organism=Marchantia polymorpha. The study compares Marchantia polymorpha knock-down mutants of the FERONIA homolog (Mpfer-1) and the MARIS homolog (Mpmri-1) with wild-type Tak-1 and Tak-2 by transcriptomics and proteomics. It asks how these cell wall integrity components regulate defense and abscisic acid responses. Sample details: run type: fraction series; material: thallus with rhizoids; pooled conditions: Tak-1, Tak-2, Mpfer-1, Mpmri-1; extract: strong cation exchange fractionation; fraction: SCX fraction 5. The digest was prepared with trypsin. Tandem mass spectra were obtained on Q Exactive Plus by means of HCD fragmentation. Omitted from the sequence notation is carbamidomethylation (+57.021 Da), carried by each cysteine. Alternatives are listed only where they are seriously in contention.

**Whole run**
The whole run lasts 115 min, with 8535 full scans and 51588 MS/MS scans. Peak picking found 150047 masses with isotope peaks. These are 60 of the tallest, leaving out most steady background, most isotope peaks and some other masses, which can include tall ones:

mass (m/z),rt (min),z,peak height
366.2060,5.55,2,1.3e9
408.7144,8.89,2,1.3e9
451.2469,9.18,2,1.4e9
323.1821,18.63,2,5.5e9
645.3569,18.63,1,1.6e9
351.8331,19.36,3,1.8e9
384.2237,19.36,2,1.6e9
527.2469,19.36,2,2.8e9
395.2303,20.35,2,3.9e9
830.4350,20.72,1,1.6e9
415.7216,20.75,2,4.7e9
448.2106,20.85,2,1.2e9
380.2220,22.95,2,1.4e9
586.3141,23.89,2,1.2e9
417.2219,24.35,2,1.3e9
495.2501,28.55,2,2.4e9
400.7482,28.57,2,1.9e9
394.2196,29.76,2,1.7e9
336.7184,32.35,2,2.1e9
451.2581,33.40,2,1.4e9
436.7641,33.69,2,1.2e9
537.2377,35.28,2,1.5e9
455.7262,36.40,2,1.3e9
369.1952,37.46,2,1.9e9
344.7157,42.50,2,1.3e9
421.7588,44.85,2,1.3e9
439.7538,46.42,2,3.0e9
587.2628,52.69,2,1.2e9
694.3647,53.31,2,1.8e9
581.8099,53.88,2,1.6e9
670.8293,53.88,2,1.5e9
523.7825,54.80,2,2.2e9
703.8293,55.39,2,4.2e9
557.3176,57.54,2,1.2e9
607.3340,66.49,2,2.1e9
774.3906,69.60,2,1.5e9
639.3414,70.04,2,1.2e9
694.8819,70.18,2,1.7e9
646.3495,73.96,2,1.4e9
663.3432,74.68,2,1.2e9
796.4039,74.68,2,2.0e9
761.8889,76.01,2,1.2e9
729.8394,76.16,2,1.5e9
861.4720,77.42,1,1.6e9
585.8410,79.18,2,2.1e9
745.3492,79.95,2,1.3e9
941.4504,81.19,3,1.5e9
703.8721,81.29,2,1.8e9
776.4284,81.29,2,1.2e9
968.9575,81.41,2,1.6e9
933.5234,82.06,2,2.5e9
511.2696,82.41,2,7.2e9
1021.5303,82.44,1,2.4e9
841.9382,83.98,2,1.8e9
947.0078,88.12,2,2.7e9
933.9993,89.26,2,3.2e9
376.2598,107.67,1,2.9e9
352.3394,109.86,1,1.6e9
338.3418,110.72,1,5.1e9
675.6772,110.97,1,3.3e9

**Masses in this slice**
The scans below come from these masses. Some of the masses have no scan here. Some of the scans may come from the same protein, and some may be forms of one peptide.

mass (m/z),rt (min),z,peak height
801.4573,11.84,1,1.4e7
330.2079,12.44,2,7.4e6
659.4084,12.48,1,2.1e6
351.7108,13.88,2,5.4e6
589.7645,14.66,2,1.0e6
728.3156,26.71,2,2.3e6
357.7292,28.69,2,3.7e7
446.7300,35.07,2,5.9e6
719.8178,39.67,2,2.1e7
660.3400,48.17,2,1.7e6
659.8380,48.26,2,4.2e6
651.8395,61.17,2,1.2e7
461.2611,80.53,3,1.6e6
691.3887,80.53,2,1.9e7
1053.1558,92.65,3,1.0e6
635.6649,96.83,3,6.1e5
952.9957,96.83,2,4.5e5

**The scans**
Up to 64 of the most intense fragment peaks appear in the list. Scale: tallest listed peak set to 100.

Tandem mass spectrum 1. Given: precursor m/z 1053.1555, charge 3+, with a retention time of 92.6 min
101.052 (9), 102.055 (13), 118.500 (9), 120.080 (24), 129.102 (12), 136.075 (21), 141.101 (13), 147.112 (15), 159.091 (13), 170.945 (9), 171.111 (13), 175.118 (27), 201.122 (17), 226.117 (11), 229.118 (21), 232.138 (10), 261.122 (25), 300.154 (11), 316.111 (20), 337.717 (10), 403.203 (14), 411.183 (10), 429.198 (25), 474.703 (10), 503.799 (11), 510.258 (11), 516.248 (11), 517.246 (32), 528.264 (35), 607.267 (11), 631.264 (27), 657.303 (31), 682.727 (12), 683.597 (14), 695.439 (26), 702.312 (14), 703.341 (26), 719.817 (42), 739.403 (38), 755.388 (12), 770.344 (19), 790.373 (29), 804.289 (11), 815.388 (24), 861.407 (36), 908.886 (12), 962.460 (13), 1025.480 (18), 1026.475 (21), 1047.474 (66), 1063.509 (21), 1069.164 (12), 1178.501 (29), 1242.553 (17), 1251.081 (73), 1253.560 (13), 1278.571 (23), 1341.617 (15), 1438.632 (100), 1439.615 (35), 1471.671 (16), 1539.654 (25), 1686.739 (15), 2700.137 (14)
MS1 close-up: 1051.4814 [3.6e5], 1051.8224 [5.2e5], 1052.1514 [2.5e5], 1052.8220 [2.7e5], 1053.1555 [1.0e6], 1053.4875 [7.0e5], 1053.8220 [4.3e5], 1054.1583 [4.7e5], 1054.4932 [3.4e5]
Possible sequences:
- EADLVEPPSYADAIFTPYMGEASSVNGNGR (very high)
Ions assigned: 175.118 (y1); 232.138 (y2); 403.203 (y4); 517.246 (y5); 703.341 (y7); 790.373 (y8); 861.407 (y9); 1047.474 (y11); 1178.501 (y12); 1438.632 (y14); 719.817 (y14^2); 1539.654 (y15); 770.344 (y15^2); 1686.739 (y16); 1251.081 (y24^2); 316.111 (b3); 429.198 (b4); 528.264 (b5); 657.303 (b6); 1471.671 (b14); 1242.553 (y24-17^2); 411.183 (b4-18); 510.258 (b5-18); 102.055 (a1); 201.122 (int(DL-28)); 229.118 (int(DL)); 261.122 (int(PY)); 300.154 (int(ADL)); 631.264 (int(PPSYAD)); 120.080 (immonium F); 136.075 (immonium Y)

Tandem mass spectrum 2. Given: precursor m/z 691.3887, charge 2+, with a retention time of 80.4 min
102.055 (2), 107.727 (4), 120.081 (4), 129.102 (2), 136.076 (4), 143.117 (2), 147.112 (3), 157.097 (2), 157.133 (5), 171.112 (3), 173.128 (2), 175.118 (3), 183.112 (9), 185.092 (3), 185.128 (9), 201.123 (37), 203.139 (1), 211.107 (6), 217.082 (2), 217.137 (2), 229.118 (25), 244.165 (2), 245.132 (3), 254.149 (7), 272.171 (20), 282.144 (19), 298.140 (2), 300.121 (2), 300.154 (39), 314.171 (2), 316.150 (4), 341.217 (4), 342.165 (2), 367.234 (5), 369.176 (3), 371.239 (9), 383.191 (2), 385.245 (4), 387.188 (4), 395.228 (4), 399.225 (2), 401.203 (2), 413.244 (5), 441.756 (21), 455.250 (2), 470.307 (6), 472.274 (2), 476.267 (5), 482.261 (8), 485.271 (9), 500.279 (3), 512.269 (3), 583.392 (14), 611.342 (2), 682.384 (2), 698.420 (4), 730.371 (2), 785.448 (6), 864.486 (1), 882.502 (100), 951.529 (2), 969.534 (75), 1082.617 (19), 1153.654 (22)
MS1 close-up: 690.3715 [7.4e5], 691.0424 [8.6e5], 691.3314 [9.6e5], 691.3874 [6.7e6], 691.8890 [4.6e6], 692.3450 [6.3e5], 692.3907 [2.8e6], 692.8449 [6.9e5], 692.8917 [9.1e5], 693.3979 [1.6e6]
Possible sequences:
- EVALSPSDLVVPR (very high)
Ions assigned: 175.118 (y1); 272.171 (y2); 371.239 (y3); 470.307 (y4); 583.392 (y5); 698.420 (y6); 785.448 (y7); 882.502 (y8); 441.756 (y8^2); 969.534 (y9); 485.271 (y9^2); 1082.617 (y10); 1153.654 (y11); 229.118 (b2); 300.154 (b3); 864.486 (y8-18); 951.529 (y9-18); 476.267 (y9-18^2); 211.107 (b2-18); 282.144 (b3-18); 395.228 (b4-18); 482.261 (b5-18); 102.055 (a1); 201.123 (a2); 682.384 (parent-18^2); 143.117 (int(VA-28)); 157.097 (int(SP-28)); 157.133 (int(AL-28)); 171.112 (int(VA)); 185.092 (int(SP)); 185.128 (int(AL)); 298.140 (int(SDL-18)); 300.121 (int(PSD)); 316.150 (int(SDL)); 512.269 (int(PSDLV)); 611.342 (int(PSDLVV))

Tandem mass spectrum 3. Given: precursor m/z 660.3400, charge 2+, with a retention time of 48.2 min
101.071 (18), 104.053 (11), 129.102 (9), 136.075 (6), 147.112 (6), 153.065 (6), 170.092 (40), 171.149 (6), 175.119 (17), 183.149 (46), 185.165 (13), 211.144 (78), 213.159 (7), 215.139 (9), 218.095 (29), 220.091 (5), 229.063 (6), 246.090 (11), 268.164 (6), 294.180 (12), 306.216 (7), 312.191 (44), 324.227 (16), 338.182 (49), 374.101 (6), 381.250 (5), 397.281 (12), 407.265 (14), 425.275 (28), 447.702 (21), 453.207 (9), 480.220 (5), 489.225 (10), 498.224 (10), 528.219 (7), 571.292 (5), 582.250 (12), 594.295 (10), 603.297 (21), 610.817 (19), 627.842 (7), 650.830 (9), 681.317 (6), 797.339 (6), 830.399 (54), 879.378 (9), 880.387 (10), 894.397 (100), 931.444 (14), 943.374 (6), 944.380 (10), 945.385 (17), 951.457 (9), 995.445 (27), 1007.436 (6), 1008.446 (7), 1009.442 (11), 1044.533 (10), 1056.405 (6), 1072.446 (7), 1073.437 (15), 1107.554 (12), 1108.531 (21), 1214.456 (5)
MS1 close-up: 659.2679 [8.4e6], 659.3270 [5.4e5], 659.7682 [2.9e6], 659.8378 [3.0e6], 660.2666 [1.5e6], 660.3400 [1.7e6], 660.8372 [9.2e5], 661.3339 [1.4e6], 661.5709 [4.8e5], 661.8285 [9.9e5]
Possible sequences:
- LPLTPTTDM(ox)ASR selected as M+1 (very high)
Ions assigned: 175.119 (y1); 480.220 (y4); 797.339 (y7); 894.397 (y8); 447.702 (y8^2); 995.445 (y9); 498.224 (y9^2); 1108.531 (y10); 603.297 (y11^2); 211.144 (b2); 324.227 (b3); 425.275 (b4); 830.399 (y8-64); 931.444 (y9-64); 489.225 (y9-18^2); 1044.533 (y10-64); 571.292 (y11-64^2); 306.216 (b3-18); 407.265 (b4-18); 183.149 (a2); 397.281 (a4); 650.830 (parent-18^2); 215.139 (int(LT)); 294.180 (int(PLT-18)); 312.191 (int(PLT)); 104.053 (immonium M)

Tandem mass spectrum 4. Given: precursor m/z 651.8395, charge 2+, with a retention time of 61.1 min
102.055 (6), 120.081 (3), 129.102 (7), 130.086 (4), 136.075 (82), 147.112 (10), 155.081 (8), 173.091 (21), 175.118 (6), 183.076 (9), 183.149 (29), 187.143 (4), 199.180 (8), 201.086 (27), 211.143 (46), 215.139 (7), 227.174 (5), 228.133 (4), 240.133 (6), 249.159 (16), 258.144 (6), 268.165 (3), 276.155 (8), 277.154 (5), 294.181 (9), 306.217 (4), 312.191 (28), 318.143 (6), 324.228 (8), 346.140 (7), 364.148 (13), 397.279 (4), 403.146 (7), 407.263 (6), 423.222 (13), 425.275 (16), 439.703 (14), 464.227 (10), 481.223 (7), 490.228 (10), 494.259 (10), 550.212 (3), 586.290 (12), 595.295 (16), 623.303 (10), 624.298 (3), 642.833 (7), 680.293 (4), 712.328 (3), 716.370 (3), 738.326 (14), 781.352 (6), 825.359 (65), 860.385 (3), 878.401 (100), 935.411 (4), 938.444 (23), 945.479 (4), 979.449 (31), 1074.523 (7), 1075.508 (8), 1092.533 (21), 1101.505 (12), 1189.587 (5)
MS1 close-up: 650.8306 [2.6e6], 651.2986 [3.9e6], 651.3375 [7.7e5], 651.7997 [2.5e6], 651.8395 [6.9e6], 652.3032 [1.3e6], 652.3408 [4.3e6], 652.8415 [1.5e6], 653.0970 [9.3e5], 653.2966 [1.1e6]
Possible sequences:
- LPLTPTTDMASR (very high)
Ions assigned: 175.118 (y1); 464.227 (y4); 781.352 (y7); 878.401 (y8); 439.703 (y8^2); 979.449 (y9); 490.228 (y9^2); 1092.533 (y10); 1189.587 (y11); 595.295 (y11^2); 211.143 (b2); 324.228 (b3); 425.275 (b4); 860.385 (y8-18); 481.223 (y9-18^2); 1074.523 (y10-18); 1075.508 (y10-17); 586.290 (y11-18^2); 306.217 (b3-18); 407.263 (b4-18); 183.149 (a2); 397.279 (a4); 642.833 (parent-18^2); 187.143 (int(LT-28)); 215.139 (int(LT)); 294.181 (int(PLT-18)); 312.191 (int(PLT))
Another precursor seems to contribute: EAYLSDEAFEK [z=2] - 147.112 (y1); 201.086 (b2); 276.155 (y2); 364.148 (b3); 423.222 (y3); 494.259 (y4); 623.303 (y5); 738.326 (y6); 825.359 (y7); 938.444 (y8); 1101.505 (y9)

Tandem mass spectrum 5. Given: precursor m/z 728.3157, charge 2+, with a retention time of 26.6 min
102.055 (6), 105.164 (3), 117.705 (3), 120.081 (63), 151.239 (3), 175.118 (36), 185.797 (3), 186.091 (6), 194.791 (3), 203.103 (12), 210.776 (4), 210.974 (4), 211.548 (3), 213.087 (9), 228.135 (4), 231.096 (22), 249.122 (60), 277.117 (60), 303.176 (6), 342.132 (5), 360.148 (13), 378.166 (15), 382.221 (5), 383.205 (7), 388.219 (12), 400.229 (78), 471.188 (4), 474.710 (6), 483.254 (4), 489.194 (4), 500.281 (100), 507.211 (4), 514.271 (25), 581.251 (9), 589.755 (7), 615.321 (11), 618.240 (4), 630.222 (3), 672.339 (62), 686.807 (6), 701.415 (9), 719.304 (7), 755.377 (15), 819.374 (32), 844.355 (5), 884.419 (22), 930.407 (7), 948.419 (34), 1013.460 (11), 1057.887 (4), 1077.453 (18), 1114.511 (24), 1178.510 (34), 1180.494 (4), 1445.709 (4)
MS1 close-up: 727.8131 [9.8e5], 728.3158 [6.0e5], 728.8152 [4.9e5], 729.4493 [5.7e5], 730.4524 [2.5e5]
Possible sequences:
- FETEEM(ox)GTNPQR selected as M+1 (very high)
Ions assigned: 175.118 (y1); 303.176 (y2); 400.229 (y3); 514.271 (y4); 615.321 (y5); 672.339 (y6); 819.374 (y7); 948.419 (y8); 474.710 (y8^2); 1077.453 (y9); 1178.510 (y10); 589.755 (y10^2); 277.117 (b2); 378.166 (b3); 507.211 (b4); 382.221 (y3-18); 383.205 (y3-17); 755.377 (y7-64); 884.419 (y8-64); 930.407 (y8-18); 1013.460 (y9-64); 1114.511 (y10-64); 581.251 (y10-17^2); 489.194 (b4-18); 618.240 (b5-18); 249.122 (a2); 719.304 (parent-17^2); 203.103 (int(ET-28)); 213.087 (int(ET-18)); 231.096 (int(ET)); 102.055 (immonium E); 120.081 (immonium F)

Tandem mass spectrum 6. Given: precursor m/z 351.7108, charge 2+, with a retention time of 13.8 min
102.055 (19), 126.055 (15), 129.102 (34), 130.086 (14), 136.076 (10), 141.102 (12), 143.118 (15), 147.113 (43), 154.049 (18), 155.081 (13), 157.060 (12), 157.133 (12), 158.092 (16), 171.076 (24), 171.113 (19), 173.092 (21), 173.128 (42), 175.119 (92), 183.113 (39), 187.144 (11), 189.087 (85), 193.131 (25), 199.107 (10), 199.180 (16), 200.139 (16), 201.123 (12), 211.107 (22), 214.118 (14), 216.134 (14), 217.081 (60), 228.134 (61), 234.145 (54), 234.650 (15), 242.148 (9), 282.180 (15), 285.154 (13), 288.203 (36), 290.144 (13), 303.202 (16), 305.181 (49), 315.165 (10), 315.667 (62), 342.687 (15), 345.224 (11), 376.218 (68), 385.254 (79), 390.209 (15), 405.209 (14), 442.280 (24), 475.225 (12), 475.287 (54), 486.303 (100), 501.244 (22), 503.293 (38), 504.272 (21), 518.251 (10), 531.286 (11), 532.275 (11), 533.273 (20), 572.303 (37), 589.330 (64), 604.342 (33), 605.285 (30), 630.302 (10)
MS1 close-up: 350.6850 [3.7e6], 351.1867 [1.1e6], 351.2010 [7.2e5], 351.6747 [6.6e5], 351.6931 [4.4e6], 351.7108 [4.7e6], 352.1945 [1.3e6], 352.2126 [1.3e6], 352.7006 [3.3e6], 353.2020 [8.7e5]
Possible sequences:
- LNVAASK (very high)
Ions assigned: 147.113 (y1); 234.145 (y2); 305.181 (y3); 376.218 (y4); 475.287 (y5); 589.330 (y6); 228.134 (b2); 129.102 (y1-18); 130.086 (y1-17); 216.134 (y2-18); 572.303 (y6-17); 211.107 (b2-17); 200.139 (a2); 242.148 (int(VAA)); 285.154 (int(NVA))

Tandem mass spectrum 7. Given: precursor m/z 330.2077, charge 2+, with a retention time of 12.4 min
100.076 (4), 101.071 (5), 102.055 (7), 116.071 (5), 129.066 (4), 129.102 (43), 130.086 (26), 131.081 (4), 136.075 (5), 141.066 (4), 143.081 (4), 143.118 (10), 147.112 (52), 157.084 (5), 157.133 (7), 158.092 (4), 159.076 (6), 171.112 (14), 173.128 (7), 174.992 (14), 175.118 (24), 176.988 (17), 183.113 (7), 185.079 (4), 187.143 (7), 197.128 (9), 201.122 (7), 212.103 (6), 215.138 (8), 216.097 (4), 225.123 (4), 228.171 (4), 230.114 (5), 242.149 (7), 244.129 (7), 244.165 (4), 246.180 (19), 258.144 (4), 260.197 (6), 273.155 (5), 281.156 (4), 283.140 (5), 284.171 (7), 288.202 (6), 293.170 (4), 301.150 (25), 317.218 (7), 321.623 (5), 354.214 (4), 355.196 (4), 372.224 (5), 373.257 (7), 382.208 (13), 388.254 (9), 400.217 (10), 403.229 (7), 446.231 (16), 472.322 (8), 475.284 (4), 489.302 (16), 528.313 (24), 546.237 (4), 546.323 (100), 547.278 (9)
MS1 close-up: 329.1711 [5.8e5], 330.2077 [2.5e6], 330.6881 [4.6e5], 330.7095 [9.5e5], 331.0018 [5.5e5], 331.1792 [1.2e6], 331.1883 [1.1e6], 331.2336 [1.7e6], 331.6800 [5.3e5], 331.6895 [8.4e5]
Possible sequences:
- IGTAAVK (very high)
Ions assigned: 147.112 (y1); 246.180 (y2); 317.218 (y3); 388.254 (y4); 489.302 (y5); 546.323 (y6); 171.112 (b2); 129.102 (y1-18); 130.086 (y1-17); 228.171 (y2-18); 528.313 (y6-18); 143.118 (a2); 244.165 (a3); 131.081 (int(GT-28)); 141.066 (int(GT-18)); 143.081 (int(AA)); 159.076 (int(GT)); 212.103 (int(GTA-18)); 230.114 (int(GTA)); 242.149 (int(AAV)); 244.129 (int(TAA)); 301.150 (int(GTAA))

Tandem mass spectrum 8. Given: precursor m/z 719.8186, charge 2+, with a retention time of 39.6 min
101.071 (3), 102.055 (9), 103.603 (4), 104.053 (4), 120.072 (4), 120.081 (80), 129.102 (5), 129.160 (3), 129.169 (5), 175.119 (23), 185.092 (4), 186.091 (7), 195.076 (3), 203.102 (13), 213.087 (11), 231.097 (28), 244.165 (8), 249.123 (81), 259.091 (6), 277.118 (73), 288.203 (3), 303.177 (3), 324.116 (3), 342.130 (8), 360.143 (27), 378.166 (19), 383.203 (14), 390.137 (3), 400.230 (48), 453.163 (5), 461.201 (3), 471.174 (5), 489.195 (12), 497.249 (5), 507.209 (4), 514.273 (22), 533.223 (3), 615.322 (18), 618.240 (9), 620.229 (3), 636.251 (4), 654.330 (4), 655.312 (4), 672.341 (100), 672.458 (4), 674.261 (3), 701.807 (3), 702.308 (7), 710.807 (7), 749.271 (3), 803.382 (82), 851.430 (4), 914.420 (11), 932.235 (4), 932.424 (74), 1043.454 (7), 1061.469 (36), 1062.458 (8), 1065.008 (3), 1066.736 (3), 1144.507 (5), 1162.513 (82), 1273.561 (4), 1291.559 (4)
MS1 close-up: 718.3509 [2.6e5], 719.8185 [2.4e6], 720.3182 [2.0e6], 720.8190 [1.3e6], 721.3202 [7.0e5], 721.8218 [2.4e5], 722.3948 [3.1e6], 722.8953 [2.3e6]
Possible sequences:
- FETEEMGTNPQR (very high)
Ions assigned: 175.119 (y1); 303.177 (y2); 400.230 (y3); 514.273 (y4); 615.322 (y5); 672.341 (y6); 803.382 (y7); 932.424 (y8); 1061.469 (y9); 1162.513 (y10); 1291.559 (y11); 277.118 (b2); 378.166 (b3); 507.209 (b4); 636.251 (b5); 383.203 (y3-17); 497.249 (y4-17); 654.330 (y6-18); 655.312 (y6-17); 914.420 (y8-18); 1043.454 (y9-18); 1144.507 (y10-18); 489.195 (b4-18); 618.240 (b5-18); 249.123 (a2); 710.807 (parent-18^2); 203.102 (int(ET-28)); 213.087 (int(ET-18)); 231.097 (int(ET)); 259.091 (int(EE)); 101.071 (immonium Q); 102.055 (immonium E); 104.053 (immonium M); 120.081 (immonium F)

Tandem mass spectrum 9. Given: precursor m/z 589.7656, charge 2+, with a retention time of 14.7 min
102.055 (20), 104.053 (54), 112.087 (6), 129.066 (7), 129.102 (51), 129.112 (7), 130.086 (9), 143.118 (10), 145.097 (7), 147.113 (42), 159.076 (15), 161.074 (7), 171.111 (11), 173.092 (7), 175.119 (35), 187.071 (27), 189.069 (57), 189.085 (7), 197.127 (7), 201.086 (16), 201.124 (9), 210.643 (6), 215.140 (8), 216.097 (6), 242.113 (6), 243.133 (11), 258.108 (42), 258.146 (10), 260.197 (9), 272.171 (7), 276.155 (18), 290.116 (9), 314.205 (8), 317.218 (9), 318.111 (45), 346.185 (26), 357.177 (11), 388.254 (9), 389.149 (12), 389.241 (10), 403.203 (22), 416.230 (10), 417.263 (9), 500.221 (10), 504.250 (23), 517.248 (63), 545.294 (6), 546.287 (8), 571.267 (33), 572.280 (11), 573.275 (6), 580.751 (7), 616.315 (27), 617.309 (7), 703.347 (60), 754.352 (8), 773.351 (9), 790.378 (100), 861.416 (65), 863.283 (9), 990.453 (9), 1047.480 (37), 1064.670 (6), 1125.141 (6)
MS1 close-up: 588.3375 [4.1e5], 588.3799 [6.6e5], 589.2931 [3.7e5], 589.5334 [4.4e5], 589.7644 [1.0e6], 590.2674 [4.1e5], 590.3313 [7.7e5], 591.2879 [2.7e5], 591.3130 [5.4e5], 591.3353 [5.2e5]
Against scan 1, this peptide measures about 1978.93 Da lighter. The peaks in common include that scan's y1, y4, y5, y7, y8, y9 and y11.
Possible sequences:
- MGEASSVNGNGR (very high)
Ions assigned: 175.119 (y1); 346.185 (y3); 403.203 (y4); 517.248 (y5); 616.315 (y6); 703.347 (y7); 790.378 (y8); 861.416 (y9); 990.453 (y10); 1047.480 (y11); 189.069 (b2); 318.111 (b3); 389.149 (b4); 500.221 (y5-17); 773.351 (y8-17); 161.074 (a2); 290.116 (a3); 159.076 (int(AS)); 173.092 (int(EA-28)); 187.071 (int(GE)); 201.086 (int(EA)); 258.108 (int(GEA)); 102.055 (immonium E); 104.053 (immonium M); 112.087 (immonium R-17); 129.112 (immonium R)

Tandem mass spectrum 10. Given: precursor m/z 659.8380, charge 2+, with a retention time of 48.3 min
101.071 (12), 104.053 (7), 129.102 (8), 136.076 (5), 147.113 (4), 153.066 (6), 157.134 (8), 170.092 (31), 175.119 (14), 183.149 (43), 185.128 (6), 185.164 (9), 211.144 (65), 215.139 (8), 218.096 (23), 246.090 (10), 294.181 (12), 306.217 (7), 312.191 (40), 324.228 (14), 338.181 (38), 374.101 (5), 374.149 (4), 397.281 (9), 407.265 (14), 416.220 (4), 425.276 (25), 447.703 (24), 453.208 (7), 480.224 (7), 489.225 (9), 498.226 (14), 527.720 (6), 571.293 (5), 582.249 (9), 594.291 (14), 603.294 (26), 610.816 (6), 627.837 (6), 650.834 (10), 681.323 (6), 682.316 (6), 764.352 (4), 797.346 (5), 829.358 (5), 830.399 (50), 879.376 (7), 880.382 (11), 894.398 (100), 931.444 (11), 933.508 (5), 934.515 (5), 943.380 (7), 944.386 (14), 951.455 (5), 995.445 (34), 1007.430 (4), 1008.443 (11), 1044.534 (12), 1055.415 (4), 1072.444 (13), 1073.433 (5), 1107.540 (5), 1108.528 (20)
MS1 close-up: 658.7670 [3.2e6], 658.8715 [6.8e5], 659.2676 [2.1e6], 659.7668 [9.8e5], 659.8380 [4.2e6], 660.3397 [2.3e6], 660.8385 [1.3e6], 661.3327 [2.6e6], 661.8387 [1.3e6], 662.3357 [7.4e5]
Relative to scan 4, this peptide measures about 16.00 Da heavier. The peaks in common include scan 4's b2, b3, b4 and y1. Moved by the same mass, divided by the ion's charge: scan 4's y4 to 480.224, y7 to 797.346, y8 to 894.398, y8^2 to 447.703, y9 to 995.445.
Possible sequences:
- LPLTPTTDM(ox)ASR (very high)
Ions assigned: 175.119 (y1); 480.224 (y4); 797.346 (y7); 894.398 (y8); 447.703 (y8^2); 995.445 (y9); 498.226 (y9^2); 1108.528 (y10); 603.294 (y11^2); 211.144 (b2); 324.228 (b3); 425.276 (b4); 830.399 (y8-64); 931.444 (y9-64); 489.225 (y9-18^2); 1044.534 (y10-64); 571.293 (y11-64^2); 594.291 (y11-18^2); 306.217 (b3-18); 407.265 (b4-18); 183.149 (a2); 397.281 (a4); 627.837 (parent-64^2); 650.834 (parent-18^2); 215.139 (int(LT)); 294.181 (int(PLT-18)); 312.191 (int(PLT)); 104.053 (immonium M)
Another precursor seems to contribute: NMQDM(ox)VEDYR [z=2] - 246.090 (b2); 338.181 (y2); 374.149 (b3); 453.208 (y3); 582.249 (y4); 681.323 (y5); 943.380 (y7)

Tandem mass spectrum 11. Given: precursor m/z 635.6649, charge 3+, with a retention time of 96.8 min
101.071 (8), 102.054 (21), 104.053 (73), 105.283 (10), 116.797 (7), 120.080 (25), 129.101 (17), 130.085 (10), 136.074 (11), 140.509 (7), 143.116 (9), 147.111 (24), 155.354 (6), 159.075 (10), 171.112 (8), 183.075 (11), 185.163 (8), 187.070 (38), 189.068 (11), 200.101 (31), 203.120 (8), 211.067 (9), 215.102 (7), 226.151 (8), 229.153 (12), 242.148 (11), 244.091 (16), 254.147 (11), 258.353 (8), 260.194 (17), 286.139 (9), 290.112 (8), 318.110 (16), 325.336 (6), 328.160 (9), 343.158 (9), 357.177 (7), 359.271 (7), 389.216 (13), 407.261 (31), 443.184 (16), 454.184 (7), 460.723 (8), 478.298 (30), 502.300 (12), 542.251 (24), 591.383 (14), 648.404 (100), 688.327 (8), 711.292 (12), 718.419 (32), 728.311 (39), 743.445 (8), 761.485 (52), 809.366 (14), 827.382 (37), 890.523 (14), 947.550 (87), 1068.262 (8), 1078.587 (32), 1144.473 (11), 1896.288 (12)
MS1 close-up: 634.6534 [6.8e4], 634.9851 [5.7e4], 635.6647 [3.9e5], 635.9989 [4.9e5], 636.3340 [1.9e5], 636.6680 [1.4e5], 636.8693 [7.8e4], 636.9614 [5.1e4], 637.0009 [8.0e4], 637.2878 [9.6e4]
Possible sequences:
- AQQDVGEVMGELGLAFIK (very high)
Ions assigned: 147.111 (y1); 260.194 (y2); 407.261 (y3); 478.298 (y4); 591.383 (y5); 648.404 (y6); 761.485 (y7); 890.523 (y8); 947.550 (y9); 1078.587 (y10); 200.101 (b2); 328.160 (b3); 443.184 (b4); 542.251 (b5); 728.311 (b7); 827.382 (b8); 1144.473 (b11); 129.101 (y1-18); 130.085 (y1-17); 183.075 (b2-17); 711.292 (b7-17); 809.366 (b8-18); 143.116 (int(LG-28)); 159.075 (int(GE-28)); 171.112 (int(LG)); 187.070 (int(GE)); 189.068 (int(MG)); 215.102 (int(DV)); 242.148 (int(GLA)); 244.091 (int(QD)); 286.139 (int(VGE)); 318.110 (int(MGE)); 343.158 (int(QDV)); 357.177 (int(GELG)); 389.216 (int(GLAF)); 101.071 (immonium Q); 102.054 (immonium E); 104.053 (immonium M); 120.080 (immonium F)

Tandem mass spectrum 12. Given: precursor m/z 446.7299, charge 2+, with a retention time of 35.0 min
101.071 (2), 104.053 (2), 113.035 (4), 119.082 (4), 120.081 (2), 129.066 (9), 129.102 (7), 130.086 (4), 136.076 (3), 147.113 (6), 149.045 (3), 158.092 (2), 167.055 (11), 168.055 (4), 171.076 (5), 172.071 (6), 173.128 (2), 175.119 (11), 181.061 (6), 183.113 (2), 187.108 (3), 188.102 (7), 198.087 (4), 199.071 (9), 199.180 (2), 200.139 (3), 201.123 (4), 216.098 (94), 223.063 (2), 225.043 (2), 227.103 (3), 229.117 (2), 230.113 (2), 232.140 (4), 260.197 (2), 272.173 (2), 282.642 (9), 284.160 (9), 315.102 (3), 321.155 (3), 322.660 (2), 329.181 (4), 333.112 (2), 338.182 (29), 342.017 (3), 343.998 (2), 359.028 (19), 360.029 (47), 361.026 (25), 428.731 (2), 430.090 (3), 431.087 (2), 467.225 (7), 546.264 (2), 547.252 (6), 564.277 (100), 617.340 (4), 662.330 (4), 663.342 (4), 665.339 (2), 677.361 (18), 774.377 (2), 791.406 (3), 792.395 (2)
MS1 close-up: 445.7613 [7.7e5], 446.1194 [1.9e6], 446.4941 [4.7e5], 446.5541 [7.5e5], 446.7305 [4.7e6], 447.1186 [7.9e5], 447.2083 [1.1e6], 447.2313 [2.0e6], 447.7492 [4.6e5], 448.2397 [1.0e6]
Possible sequences:
- TNIPEYR (very high)
Ions assigned: 175.119 (y1); 338.182 (y2); 467.225 (y3); 564.277 (y4); 282.642 (y4^2); 677.361 (y5); 791.406 (y6); 216.098 (b2); 329.181 (b3); 158.092 (y1-17); 321.155 (y2-17); 546.264 (y4-18); 547.252 (y4-17); 774.377 (y6-17); 198.087 (b2-18); 199.071 (b2-17); 188.102 (a2); 227.103 (int(PE)); 136.076 (immonium Y)

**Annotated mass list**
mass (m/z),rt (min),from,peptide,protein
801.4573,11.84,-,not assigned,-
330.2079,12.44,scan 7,IGTAAVK,PX domain-containing protein (A0A176W754)
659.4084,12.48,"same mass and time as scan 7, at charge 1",IGTAAVK,PX domain-containing protein (A0A176W754)
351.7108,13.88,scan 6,LNVAASK,PX domain-containing protein (A0A176W754)
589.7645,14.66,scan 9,MGEASSVNGNGR,PX domain-containing protein (A0A176W754)
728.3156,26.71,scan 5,FETEEM(ox)GTNPQR selected as M+1,PX domain-containing protein (A0A176W754)
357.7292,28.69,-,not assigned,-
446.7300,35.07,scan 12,TNIPEYR,PX domain-containing protein (A0A176W754)
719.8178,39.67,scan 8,FETEEMGTNPQR,PX domain-containing protein (A0A176W754)
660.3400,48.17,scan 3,LPLTPTTDM(ox)ASR selected as M+1,PX domain-containing protein (A0A176W754)
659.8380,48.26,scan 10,LPLTPTTDM(ox)ASR,PX domain-containing protein (A0A176W754)
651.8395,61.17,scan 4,LPLTPTTDMASR,PX domain-containing protein (A0A176W754)
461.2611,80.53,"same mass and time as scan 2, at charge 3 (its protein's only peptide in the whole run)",EVALSPSDLVVPR,Uncharacterized protein (A0A176WIY0) (rests on one peptide)
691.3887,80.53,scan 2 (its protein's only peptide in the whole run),EVALSPSDLVVPR,Uncharacterized protein (A0A176WIY0) (rests on one peptide)
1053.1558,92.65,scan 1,EADLVEPPSYADAIFTPYMGEASSVNGNGR,PX domain-containing protein (A0A176W754)
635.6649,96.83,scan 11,AQQDVGEVMGELGLAFIK,PX domain-containing protein (A0A176W754)
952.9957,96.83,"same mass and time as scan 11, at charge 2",AQQDVGEVMGELGLAFIK,PX domain-containing protein (A0A176W754)

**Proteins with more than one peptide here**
- Scans 1, 3, 4, 5, 6, 7, 8, 9, 10, 11 and 12: 8 peptides of PX domain-containing protein (AXG93_115s1410, A0A176W754). These scans cover residues 91-120, 173-179, 264-275, 366-383, 387-398, 407-413 and 473-479 of its 583 residues.